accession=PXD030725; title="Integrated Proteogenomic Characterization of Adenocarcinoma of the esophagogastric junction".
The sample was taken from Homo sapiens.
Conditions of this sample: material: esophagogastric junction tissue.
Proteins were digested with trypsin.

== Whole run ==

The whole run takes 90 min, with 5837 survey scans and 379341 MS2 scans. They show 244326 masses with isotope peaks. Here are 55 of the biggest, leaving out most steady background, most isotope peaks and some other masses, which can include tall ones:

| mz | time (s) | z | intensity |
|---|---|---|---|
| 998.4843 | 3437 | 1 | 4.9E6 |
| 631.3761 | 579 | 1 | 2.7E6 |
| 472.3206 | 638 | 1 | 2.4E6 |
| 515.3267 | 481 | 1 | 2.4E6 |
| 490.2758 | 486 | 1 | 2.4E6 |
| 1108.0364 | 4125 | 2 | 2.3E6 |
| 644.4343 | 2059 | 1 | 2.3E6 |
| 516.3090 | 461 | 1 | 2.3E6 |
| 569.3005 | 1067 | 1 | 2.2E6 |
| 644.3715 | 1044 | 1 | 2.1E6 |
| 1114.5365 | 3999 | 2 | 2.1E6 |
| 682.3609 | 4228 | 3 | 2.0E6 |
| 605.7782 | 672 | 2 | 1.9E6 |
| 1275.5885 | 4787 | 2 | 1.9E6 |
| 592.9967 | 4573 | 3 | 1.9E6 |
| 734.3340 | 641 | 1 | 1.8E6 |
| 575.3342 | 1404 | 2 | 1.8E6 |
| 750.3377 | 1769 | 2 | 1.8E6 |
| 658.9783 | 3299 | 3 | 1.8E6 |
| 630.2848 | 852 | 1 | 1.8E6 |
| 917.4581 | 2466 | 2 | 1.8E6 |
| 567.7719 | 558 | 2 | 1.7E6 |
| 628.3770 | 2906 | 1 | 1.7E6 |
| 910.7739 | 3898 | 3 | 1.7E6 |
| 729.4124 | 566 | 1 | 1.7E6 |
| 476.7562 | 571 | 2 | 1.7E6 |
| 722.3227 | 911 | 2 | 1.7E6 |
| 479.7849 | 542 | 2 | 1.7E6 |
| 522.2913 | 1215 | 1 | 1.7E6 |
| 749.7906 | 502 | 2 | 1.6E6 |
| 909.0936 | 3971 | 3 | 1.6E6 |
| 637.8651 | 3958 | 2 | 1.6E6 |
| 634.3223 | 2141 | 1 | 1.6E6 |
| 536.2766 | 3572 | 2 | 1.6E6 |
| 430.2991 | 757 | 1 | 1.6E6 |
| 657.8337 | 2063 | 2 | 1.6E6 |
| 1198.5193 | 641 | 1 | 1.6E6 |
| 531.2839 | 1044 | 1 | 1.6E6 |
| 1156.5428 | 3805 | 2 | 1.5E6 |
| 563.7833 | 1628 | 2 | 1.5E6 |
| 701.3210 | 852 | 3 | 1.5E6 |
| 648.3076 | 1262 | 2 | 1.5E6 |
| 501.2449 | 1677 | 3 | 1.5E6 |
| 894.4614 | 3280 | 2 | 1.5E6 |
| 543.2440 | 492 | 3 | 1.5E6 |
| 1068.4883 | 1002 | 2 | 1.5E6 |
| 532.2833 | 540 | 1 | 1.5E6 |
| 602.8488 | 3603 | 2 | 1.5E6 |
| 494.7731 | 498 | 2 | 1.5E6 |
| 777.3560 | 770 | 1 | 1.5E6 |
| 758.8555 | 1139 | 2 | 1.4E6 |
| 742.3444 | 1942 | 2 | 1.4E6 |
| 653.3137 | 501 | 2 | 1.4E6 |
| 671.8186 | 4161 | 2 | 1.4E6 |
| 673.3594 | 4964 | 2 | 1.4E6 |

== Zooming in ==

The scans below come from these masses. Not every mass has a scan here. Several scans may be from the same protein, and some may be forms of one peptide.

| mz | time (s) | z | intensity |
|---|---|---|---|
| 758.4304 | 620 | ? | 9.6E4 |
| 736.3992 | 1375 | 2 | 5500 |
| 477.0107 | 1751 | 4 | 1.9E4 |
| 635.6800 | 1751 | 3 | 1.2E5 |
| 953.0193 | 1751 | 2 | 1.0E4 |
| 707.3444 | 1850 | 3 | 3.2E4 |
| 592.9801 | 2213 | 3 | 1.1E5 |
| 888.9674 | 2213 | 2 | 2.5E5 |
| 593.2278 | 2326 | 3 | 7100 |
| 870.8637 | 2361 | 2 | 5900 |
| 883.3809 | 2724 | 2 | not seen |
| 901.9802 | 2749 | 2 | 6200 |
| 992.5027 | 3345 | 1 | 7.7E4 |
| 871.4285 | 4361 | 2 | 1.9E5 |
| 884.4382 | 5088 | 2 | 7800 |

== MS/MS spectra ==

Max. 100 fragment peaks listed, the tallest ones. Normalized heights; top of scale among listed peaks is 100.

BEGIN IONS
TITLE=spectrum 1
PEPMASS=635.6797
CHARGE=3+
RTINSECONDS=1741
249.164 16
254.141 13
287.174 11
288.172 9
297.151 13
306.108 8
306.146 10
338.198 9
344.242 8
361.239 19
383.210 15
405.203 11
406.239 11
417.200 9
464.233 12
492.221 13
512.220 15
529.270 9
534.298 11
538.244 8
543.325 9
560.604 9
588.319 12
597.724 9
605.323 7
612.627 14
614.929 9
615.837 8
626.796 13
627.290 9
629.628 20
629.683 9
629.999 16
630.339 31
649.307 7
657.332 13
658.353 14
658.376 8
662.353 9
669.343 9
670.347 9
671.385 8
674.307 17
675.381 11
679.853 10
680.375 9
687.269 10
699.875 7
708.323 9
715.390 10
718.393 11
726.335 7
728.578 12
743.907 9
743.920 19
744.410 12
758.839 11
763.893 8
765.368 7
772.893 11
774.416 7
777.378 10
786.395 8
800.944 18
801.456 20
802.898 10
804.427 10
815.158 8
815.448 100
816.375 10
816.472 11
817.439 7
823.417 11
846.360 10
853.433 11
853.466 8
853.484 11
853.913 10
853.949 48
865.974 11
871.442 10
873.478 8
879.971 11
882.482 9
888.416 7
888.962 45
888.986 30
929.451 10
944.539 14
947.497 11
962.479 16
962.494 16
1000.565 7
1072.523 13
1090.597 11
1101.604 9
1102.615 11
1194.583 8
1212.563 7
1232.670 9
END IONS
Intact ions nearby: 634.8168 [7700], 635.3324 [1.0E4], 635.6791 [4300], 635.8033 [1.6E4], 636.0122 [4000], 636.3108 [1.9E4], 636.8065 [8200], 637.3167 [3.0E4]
Sequence: KAAYLQETGKPLDETLK
Estimated confidence: 0.99
Competing matches: none in contention
Protein: Annexin A1 (ANXA1, P04083)
What each peak is: internal-AAY 306.146, b6(2+) 338.198, y3 361.239, y5 605.323, y11(2+) 615.837, parent-H2O(3+) 629.683, parent-NH3(3+) 629.999, parent-NH3(3+) 13C 630.339, b6-NH3 658.353, internal-PLDETL 669.343, b6 675.381, y12(2+) 679.853, b13-NH3(2+) 699.875, y6 718.393, b14-H2O(2+) 763.893, b14(2+) 772.893, b7 804.427, y7 815.448, b15(2+) 823.417, y15(2+) 853.466, b16-NH3(2+) 871.442, b16(2+) 879.971, y16(2+) 888.962, b9 962.494, y9 1000.565, b10 1090.597, y10 1101.604, y10 13C 1102.615

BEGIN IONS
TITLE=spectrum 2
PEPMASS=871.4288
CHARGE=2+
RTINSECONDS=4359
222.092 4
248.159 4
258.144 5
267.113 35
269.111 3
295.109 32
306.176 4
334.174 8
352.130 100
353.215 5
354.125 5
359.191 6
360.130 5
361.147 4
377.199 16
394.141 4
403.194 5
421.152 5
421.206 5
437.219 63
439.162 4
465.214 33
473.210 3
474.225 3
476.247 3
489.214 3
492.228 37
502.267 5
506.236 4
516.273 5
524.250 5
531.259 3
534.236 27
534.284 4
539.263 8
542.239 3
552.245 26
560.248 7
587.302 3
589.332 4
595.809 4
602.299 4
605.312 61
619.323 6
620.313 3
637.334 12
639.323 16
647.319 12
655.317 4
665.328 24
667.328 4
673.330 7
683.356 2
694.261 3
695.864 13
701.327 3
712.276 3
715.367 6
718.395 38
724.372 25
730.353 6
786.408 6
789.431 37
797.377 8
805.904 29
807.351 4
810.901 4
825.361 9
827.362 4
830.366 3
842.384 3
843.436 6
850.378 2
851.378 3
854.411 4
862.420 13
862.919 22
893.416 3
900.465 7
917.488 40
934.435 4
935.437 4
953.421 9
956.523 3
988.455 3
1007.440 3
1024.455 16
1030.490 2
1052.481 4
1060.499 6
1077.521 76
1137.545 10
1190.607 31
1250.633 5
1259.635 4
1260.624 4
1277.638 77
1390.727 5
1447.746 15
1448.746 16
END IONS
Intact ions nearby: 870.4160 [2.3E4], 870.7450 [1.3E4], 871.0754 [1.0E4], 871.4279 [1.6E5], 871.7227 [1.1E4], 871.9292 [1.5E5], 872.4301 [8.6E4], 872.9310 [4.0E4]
Sequence: MYGISLC(cam)QAILDETK
Estimated confidence: 0.99
Competing matches: none in contention
Protein: Annexin A1 (ANXA1, P04083)
What each peak is: y2 248.159, internal-GIS 258.144, a2 267.113, b2 295.109, internal-YGI 334.174, b3 352.130, y3-H2O 359.191, internal-C(cam)QA 360.130, y3 377.199, internal-YGIS 421.206, a4 437.219, b4 465.214, y4-H2O 474.225, internal-SLC(cam)Q 489.214, y4 492.228, a5 524.250, b5-H2O 534.236, y9(2+) 539.263, b5 552.245, y5-H2O 587.302, y10(2+) 595.809, y5 605.312, a6 637.334, y11(2+) 639.323, b6-H2O 647.319, b6 665.328, y12(2+) 695.864, y13-H2O(2+) 715.367, y6 718.395, y13(2+) 724.372, y7 789.431, y14(2+) 805.904, b7-H2O 807.351, b7 825.361, parent-H2O(2+) 862.420, parent-NH3(2+) 862.919, y8-NH3 900.465, y8 917.488, b8 953.421, b9-NH3 1007.440, b9 1024.455, y9-NH3 1060.499, y9 1077.521, b10 1137.545, y10 1190.607, b11 1250.633, y11-H2O 1259.635, y11-NH3 1260.624, y11 1277.638, y12 1390.727, y13 1447.746, y13 13C 1448.746

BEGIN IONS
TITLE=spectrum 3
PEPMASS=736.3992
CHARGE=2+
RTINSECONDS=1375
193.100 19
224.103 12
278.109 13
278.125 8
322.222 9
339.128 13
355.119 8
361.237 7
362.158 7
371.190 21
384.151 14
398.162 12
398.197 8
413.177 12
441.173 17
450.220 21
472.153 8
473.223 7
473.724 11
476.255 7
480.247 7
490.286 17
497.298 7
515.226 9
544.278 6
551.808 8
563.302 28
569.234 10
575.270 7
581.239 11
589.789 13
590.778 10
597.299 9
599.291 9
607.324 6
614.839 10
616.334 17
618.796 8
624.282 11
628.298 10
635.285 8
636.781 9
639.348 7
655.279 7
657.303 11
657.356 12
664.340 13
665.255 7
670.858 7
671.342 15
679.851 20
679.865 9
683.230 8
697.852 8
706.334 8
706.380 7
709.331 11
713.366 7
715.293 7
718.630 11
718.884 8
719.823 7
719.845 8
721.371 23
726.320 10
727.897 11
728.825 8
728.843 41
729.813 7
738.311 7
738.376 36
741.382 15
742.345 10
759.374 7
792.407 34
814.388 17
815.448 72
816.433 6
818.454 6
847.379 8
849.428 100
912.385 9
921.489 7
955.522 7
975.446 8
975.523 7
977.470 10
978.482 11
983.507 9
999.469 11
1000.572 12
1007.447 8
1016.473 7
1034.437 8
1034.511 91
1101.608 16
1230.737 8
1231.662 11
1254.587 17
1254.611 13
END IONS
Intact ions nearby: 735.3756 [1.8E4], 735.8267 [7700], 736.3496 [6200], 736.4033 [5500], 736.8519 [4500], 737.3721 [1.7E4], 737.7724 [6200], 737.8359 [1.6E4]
Sequence: LQETGKPLDETLK
Estimated confidence: 0.45
Competing matches: something unlisted, 0.55
Protein: Annexin A1 (ANXA1, P04083), if the peptide is right
What each peak is: b3 371.190, y4 490.286, y11-NH3(2+) 607.324, b6-H2O 639.348, b6 657.356, y12-H2O(2+) 670.858, y12-NH3(2+) 671.342, y12(2+) 679.865, parent-NH3(2+) 727.897, y7 815.448, y9 1000.572, y10 1101.608

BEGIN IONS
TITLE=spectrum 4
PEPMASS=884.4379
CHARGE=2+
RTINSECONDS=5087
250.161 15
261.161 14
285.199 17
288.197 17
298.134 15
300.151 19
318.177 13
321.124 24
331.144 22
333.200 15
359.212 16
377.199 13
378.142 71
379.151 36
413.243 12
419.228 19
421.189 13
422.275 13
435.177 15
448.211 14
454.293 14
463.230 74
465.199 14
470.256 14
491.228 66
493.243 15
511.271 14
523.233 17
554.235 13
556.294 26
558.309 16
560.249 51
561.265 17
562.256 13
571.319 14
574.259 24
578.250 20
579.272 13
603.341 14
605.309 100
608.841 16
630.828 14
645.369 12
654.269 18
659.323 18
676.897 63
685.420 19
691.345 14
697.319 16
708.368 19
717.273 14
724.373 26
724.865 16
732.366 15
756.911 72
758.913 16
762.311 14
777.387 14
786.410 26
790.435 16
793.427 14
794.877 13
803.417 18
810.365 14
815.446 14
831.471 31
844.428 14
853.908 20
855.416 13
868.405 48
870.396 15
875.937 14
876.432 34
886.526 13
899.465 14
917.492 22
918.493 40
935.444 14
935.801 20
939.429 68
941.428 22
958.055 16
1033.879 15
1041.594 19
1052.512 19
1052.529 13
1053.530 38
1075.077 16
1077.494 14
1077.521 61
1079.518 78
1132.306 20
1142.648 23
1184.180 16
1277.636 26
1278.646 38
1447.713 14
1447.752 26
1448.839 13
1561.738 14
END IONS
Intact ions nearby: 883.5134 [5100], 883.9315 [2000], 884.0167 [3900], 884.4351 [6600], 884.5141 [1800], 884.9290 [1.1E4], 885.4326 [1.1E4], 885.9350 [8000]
Relative to scan 2, this peptide measures about 26.02 Da heavier. The peaks in common include scan 2's y3, y5, y8, y9, y11, y13 and y13(2+). Moved by the same mass: scan 2's b2 to 321.124, b3 to 378.142, b4 to 491.228, b5 to 578.250, b6 to 691.345.
Sequence: (+26)-MYGISLC(cam)QAILDETK
Estimated confidence: 0.90
Competing matches: none in contention
Protein: Annexin A1 (ANXA1, P04083)
What each peak is: b2 321.124, y3 377.199, b3 378.142, b4 491.228, b5-H2O 560.249, b5 578.250, y5 605.309, b6 691.345, y13(2+) 724.373, y8-H2O 899.465, y8 917.492, y9 1077.521, y11 1277.636, y11 13C 1278.646, y13 1447.752

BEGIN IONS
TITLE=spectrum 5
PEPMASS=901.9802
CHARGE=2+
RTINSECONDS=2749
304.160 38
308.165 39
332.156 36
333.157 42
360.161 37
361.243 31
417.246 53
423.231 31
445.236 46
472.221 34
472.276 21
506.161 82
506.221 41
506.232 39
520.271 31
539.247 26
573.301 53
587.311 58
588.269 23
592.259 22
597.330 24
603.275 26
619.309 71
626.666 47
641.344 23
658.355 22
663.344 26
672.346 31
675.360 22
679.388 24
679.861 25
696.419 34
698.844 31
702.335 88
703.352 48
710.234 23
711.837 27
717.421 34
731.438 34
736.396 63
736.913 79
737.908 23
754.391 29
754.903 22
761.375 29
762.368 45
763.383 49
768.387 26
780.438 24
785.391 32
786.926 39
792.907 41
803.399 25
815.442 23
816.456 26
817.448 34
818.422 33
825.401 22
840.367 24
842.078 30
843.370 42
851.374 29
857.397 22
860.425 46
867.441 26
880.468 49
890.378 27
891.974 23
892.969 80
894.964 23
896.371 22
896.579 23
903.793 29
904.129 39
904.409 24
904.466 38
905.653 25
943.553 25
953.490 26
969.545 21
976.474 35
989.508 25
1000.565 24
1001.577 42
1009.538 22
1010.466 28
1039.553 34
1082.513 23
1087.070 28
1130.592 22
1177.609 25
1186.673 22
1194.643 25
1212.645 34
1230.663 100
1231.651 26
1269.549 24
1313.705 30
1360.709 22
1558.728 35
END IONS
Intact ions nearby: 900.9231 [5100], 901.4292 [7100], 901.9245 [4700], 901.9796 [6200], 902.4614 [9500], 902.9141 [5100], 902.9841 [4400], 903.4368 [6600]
Relative to scan 1, this peptide measures about 102.07 Da lighter. The peaks in common include that scan's y3, y7, y9 and y12(2+). Moved by the same mass: that scan's b6 to 573.301 (b5 here), b9 to 860.425 (b8 here).
Sequence: (+26)-AAYLQETGKPLDETLK
Estimated confidence: 0.90
Competing matches: none in contention
Protein: Annexin A1 (ANXA1, P04083)
What each peak is: a3 304.160, b3 332.156, y3 361.243, a4 417.246, b4 445.236, y8(2+) 472.276, b5 573.301, y5-H2O 587.311, y12(2+) 679.861, b6 702.335, y13(2+) 736.396, b14-H2O(2+) 763.383, b7-H2O 785.391, b7 803.399, y7 815.442, b8 860.425, parent-H2O(2+) 892.969, y8 943.553, y9 1000.565, y11-H2O 1212.645, y11 1230.663

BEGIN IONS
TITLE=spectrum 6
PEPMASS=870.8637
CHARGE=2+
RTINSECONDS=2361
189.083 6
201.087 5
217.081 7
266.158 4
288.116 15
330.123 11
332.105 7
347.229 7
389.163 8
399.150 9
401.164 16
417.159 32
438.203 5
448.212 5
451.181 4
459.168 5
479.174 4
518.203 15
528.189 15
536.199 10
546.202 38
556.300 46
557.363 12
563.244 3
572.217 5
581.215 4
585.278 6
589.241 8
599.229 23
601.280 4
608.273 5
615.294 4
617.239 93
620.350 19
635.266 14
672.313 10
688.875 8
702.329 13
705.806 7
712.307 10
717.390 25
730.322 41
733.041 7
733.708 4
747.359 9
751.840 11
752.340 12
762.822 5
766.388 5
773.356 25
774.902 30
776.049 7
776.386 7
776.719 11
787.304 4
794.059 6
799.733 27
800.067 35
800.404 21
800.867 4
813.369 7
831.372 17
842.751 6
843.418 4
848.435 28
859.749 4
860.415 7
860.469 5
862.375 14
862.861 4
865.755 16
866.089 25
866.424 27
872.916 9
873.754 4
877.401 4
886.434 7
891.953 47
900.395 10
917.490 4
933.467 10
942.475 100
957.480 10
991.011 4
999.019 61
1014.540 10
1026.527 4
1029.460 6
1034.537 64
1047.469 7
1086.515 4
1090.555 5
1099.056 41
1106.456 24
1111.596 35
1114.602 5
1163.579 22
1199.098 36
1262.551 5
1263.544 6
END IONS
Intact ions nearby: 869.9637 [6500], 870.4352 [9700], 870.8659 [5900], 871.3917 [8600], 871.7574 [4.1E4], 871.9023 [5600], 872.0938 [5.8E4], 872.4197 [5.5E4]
Sequence: SEDFGVN(deam)EDLADSDAR
Estimated confidence: 0.55
Competing matches: something unlisted, 0.45
Protein: Annexin A1 (ANXA1, P04083), if the peptide is right
What each peak is: a2 189.083, b2 217.081, b3 332.105, y4 448.212, a4 451.181, b4 479.174, b5 536.199, y5 563.244, b6 635.266, y7 747.359, y14(2+) 762.822, y8 862.375, y10 1106.456, y12 1262.551, y12 13C 1263.544

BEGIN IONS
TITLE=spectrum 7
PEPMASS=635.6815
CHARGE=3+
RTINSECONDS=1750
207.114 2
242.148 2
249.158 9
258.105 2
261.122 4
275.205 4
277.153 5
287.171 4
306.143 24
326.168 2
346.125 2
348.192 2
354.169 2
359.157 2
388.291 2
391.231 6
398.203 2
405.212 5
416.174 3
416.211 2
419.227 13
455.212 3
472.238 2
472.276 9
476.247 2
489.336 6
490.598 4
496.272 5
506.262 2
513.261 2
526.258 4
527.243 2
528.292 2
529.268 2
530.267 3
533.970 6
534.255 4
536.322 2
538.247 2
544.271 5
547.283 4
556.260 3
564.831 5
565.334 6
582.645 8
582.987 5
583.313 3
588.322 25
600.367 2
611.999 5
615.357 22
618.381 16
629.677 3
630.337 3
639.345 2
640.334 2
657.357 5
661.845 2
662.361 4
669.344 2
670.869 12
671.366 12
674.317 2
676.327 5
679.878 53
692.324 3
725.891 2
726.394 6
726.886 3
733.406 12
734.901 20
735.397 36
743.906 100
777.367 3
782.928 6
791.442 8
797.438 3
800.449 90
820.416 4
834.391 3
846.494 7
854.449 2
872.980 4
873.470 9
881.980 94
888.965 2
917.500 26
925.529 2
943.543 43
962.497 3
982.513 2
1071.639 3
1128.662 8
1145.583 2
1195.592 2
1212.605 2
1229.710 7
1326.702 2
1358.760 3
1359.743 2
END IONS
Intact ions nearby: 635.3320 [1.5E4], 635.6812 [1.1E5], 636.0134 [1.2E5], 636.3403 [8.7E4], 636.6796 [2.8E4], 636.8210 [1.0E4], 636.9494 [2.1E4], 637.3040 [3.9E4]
Sequence: AAYLQETGKPLDETLKK
Estimated confidence: 0.99
Competing matches: none in contention
Protein: Annexin A1 (ANXA1, P04083)
What each peak is: internal-LQ 242.148, internal-YL-CO 249.158, internal-QE 258.105, y2 275.205, internal-YL 277.153, internal-TGK 287.171, b3 306.143, internal-PLD 326.168, internal-DET 346.125, internal-AYL 348.192, internal-QET 359.157, y3 388.291, a4 391.231, internal-YLQ 405.212, internal-QETG 416.174, internal-ETGK 416.211, b4 419.227, internal-PLDE 455.212, internal-LQET 472.238, y8(2+) 472.276, internal-AYLQ 476.247, y4 489.336, b5-H2O 529.268, b10(2+) 530.267, y14(3+) 533.970, internal-YLQE 534.255, y9(2+) 536.322, b5 547.283, internal-PLDET 556.260, y10(2+) 564.831, y10(2+) 13C 565.334, y15(3+) 588.322, y5-H2O 600.367, y16(3+) 611.999, y11(2+) 615.357, y5 618.381, parent-H2O(3+) 629.677, internal-PLDETL 669.344, y12-H2O(2+) 670.869, y12-NH3(2+) 671.366, b6 676.327, y12(2+) 679.878, y6 733.406, y13-H2O(2+) 734.901, y13-NH3(2+) 735.397, y13(2+) 743.906, b7 777.367, y14-H2O(2+) 791.442, y14(2+) 800.449, b8 834.391, y7 846.494, y15-H2O(2+) 872.980, y15-NH3(2+) 873.470, y15(2+) 881.980, y16(2+) 917.500, y8-H2O 925.529, y8 943.543, b9 962.497, y9 1071.639, y10 1128.662, y11 1229.710, y12 1358.760

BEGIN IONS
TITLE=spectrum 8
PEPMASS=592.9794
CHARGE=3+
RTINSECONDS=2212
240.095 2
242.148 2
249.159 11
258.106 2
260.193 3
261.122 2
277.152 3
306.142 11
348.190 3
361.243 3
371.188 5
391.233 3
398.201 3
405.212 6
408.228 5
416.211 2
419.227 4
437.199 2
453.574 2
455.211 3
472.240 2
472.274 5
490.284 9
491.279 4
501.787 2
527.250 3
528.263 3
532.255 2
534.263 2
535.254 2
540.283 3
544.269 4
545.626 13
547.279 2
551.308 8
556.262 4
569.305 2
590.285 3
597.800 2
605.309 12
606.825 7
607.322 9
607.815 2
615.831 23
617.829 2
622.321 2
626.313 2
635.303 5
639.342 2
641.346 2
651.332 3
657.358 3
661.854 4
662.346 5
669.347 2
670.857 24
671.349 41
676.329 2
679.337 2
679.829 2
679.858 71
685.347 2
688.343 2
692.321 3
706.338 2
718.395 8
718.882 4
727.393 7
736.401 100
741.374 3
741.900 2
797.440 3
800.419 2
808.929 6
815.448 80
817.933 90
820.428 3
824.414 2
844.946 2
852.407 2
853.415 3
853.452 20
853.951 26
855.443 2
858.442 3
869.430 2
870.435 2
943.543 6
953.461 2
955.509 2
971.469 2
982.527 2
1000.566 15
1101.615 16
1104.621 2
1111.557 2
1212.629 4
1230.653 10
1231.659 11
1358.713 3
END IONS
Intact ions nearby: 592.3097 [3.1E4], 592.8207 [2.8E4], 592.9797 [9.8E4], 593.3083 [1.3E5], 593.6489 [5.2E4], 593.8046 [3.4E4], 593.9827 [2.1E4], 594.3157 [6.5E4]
Against scan 5, this peptide measures about 26.03 Da lighter. The peaks in common include that scan's y3, y7, y8, y8(2+), y9, y11, y12(2+) and y13(2+).
Sequence: AAYLQETGKPLDETLK
Estimated confidence: 0.99
Competing matches: none in contention
Protein: Annexin A1 (ANXA1, P04083)
What each peak is: internal-QE-H2O 240.095, internal-LQ 242.148, internal-YL-CO 249.159, internal-QE 258.106, y2 260.193, internal-YL 277.152, b3 306.142, internal-AYL 348.190, y3 361.243, internal-LQE 371.188, a4 391.233, internal-YLQ 405.212, y7(2+) 408.228, internal-ETGK 416.211, b4 419.227, internal-PLDE 455.211, internal-LQET 472.240, y8(2+) 472.274, y4 490.284, y14(3+) 545.626, y10(2+) 551.308, internal-PLDET 556.262, y15(3+) 569.305, y5 605.309, y11-H2O(2+) 606.825, y11-NH3(2+) 607.322, y11(2+) 615.831, internal-PLDETL 669.347, y12-H2O(2+) 670.857, y12-NH3(2+) 671.349, b6 676.329, y12(2+) 679.858, y6 718.395, y13-H2O(2+) 727.393, y13(2+) 736.401, y7-H2O 797.440, y14-H2O(2+) 808.929, y7 815.448, y14(2+) 817.933, y15(2+) 853.452, y15(2+) 13C 853.951, y8 943.543, y9 1000.566, y10 1101.615, y11 1230.653, y11 13C 1231.659, y12 1358.713

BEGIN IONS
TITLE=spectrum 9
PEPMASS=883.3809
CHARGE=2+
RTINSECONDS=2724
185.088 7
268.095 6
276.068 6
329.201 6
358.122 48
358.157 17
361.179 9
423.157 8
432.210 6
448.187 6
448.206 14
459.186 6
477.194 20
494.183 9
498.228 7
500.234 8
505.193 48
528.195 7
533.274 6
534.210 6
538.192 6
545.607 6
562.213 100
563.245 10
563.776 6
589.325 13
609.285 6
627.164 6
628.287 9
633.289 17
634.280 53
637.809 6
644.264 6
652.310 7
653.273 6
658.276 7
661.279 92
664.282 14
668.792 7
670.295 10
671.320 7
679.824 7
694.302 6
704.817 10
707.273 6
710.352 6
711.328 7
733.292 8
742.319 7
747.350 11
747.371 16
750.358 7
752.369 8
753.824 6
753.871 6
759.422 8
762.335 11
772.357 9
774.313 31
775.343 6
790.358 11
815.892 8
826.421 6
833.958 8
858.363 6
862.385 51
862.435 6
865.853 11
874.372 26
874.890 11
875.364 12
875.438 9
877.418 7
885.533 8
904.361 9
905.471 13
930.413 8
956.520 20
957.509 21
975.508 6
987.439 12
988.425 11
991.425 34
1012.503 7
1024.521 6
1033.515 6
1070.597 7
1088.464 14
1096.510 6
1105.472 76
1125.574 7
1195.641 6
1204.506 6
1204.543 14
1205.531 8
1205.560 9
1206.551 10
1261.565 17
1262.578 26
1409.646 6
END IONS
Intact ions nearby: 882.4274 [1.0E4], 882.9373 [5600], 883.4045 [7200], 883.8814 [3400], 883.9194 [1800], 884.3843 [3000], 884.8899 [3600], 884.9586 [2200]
Sequence: (+26)-SEDFGVNEDLADSDAR
Estimated confidence: 0.90
Competing matches: none in contention
Protein: Annexin A1 (ANXA1, P04083)
What each peak is: b3 358.122, internal-EDL 358.157, y3 361.179, a4 477.194, b4 505.193, b5 562.213, y5 563.245, a6 633.289, y6 634.280, b6 661.279, y13(2+) 704.817, y7 747.371, y14-NH3(2+) 753.824, y14(2+) 762.335, y8 862.385, parent-H2O(2+) 874.372, b8 904.361, y9 991.425, y10-NH3 1088.464, y10 1105.472, y11 1204.543, y12 1261.565

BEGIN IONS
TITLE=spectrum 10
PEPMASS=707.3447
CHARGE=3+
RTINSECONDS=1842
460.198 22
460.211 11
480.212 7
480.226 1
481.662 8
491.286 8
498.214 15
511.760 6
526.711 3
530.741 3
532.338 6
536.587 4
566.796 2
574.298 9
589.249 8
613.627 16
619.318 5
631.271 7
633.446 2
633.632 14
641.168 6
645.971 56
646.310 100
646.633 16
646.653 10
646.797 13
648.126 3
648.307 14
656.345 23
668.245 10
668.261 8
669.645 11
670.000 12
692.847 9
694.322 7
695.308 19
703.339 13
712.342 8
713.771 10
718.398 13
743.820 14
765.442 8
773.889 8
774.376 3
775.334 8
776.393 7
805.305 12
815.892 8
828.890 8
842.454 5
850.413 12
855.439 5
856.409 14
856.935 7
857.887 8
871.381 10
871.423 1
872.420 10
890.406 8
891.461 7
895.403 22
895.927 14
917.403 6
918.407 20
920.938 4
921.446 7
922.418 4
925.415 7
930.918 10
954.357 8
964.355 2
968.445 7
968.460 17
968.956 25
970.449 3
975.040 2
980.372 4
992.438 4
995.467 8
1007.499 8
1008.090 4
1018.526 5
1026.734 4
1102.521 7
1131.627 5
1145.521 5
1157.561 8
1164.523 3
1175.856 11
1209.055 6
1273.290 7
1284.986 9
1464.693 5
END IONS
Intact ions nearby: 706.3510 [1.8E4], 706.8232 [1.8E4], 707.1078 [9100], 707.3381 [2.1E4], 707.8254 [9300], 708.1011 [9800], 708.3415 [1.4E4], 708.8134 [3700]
Sequence: IAPEYYDHLPQHHSWVK
Estimated confidence: 0.90
Competing matches: none in contention
Protein: Sphingolipid delta(4)-desaturase/C4-monooxygenase DES2 (DEGS2, Q6QHC5)
What each peak is: b5 574.298, y14(3+) 613.627, y5 656.345, y12(2+) 773.889, y6-NH3 776.393, y15(2+) 968.460, y15(2+) 13C 968.956, y16-NH3(2+) 995.467, y8 1018.526, b9 1102.521, y9 1131.627, b12 1464.693

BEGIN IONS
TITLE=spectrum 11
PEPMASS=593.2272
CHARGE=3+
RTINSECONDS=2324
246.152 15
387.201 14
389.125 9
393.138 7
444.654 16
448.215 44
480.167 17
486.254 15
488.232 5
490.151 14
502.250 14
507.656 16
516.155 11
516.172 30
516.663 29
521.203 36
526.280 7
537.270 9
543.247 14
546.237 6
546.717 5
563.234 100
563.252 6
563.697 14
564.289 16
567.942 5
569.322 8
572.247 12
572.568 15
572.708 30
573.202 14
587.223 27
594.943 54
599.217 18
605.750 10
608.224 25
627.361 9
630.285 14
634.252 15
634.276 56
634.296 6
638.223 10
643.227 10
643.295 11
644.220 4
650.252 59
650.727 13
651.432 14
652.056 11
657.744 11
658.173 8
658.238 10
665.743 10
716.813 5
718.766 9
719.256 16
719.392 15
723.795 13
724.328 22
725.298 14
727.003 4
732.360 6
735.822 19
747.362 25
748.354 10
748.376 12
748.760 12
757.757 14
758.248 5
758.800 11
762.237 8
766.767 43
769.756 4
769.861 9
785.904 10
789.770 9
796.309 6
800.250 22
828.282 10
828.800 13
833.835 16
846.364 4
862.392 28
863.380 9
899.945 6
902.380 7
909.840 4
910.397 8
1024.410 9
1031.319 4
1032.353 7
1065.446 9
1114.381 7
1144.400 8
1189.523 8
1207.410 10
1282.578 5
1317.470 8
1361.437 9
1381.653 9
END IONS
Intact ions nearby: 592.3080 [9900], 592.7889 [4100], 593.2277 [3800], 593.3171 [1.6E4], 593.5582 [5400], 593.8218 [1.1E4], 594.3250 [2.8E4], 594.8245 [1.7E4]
Compared with scan 9, this peptide measures about 11.91 Da heavier. The peaks in common include scan 9's y5, y6, y7 and y8.
Sequence: SEDFGVNEDLADSDAR with a calcium ion in place of two protons (+37.947 Da) (unlocalised)
Estimated confidence: 0.90
Competing matches: none in contention
Protein: Annexin A1 (ANXA1, P04083)
What each peak is: y2 246.152, internal-ADSD 389.125, y4 448.215, y14(3+) 521.203, y5 563.234, y10-NH3(2+) 563.697, parent-H2O(3+) 587.223, y6 634.276, y12(2+) 650.252, y13(2+) 723.795, y7 747.362, y8 862.392, b9 1031.319, b10 1144.400

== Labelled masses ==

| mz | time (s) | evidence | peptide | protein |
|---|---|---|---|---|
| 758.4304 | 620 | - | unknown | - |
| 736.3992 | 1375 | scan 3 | LQETGKPLDETLK (only a guess) | ANXA1, if the peptide is right |
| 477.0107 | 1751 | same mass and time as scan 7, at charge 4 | AAYLQETGKPLDETLKK | ANXA1 |
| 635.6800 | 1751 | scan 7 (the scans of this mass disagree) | AAYLQETGKPLDETLKK | ANXA1 |
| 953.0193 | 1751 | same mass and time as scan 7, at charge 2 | AAYLQETGKPLDETLKK | ANXA1 |
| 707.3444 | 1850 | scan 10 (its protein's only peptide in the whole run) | IAPEYYDHLPQHHSWVK | DEGS2 (rests on one peptide) |
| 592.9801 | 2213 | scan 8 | AAYLQETGKPLDETLK | ANXA1 |
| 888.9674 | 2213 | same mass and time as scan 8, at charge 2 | AAYLQETGKPLDETLK | ANXA1 |
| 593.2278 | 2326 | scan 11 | SEDFGVNEDLADSDAR, carrying a calcium ion in place of two protons (+37.947 Da) at an undetermined site | ANXA1 |
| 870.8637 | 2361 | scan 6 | SEDFGVN(deam)EDLADSDAR (uncertain) | ANXA1, if the peptide is right |
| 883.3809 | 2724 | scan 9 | (+26)-SEDFGVNEDLADSDAR | ANXA1 |
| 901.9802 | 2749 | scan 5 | (+26)-AAYLQETGKPLDETLK | ANXA1 |
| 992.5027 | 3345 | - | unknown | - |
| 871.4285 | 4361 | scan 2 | MYGISLC(cam)QAILDETK | ANXA1 |
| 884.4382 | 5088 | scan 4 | (+26)-MYGISLC(cam)QAILDETK | ANXA1 |

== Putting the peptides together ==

- Scans 1, 2, 4, 5, 7, 8, 9 and 11: 5 peptides of Annexin A1 (ANXA1, P04083). These scans cover residues 81-98, 189-204 and 318-332 of its 346 residues. Scans 3 and 6 may belong here too.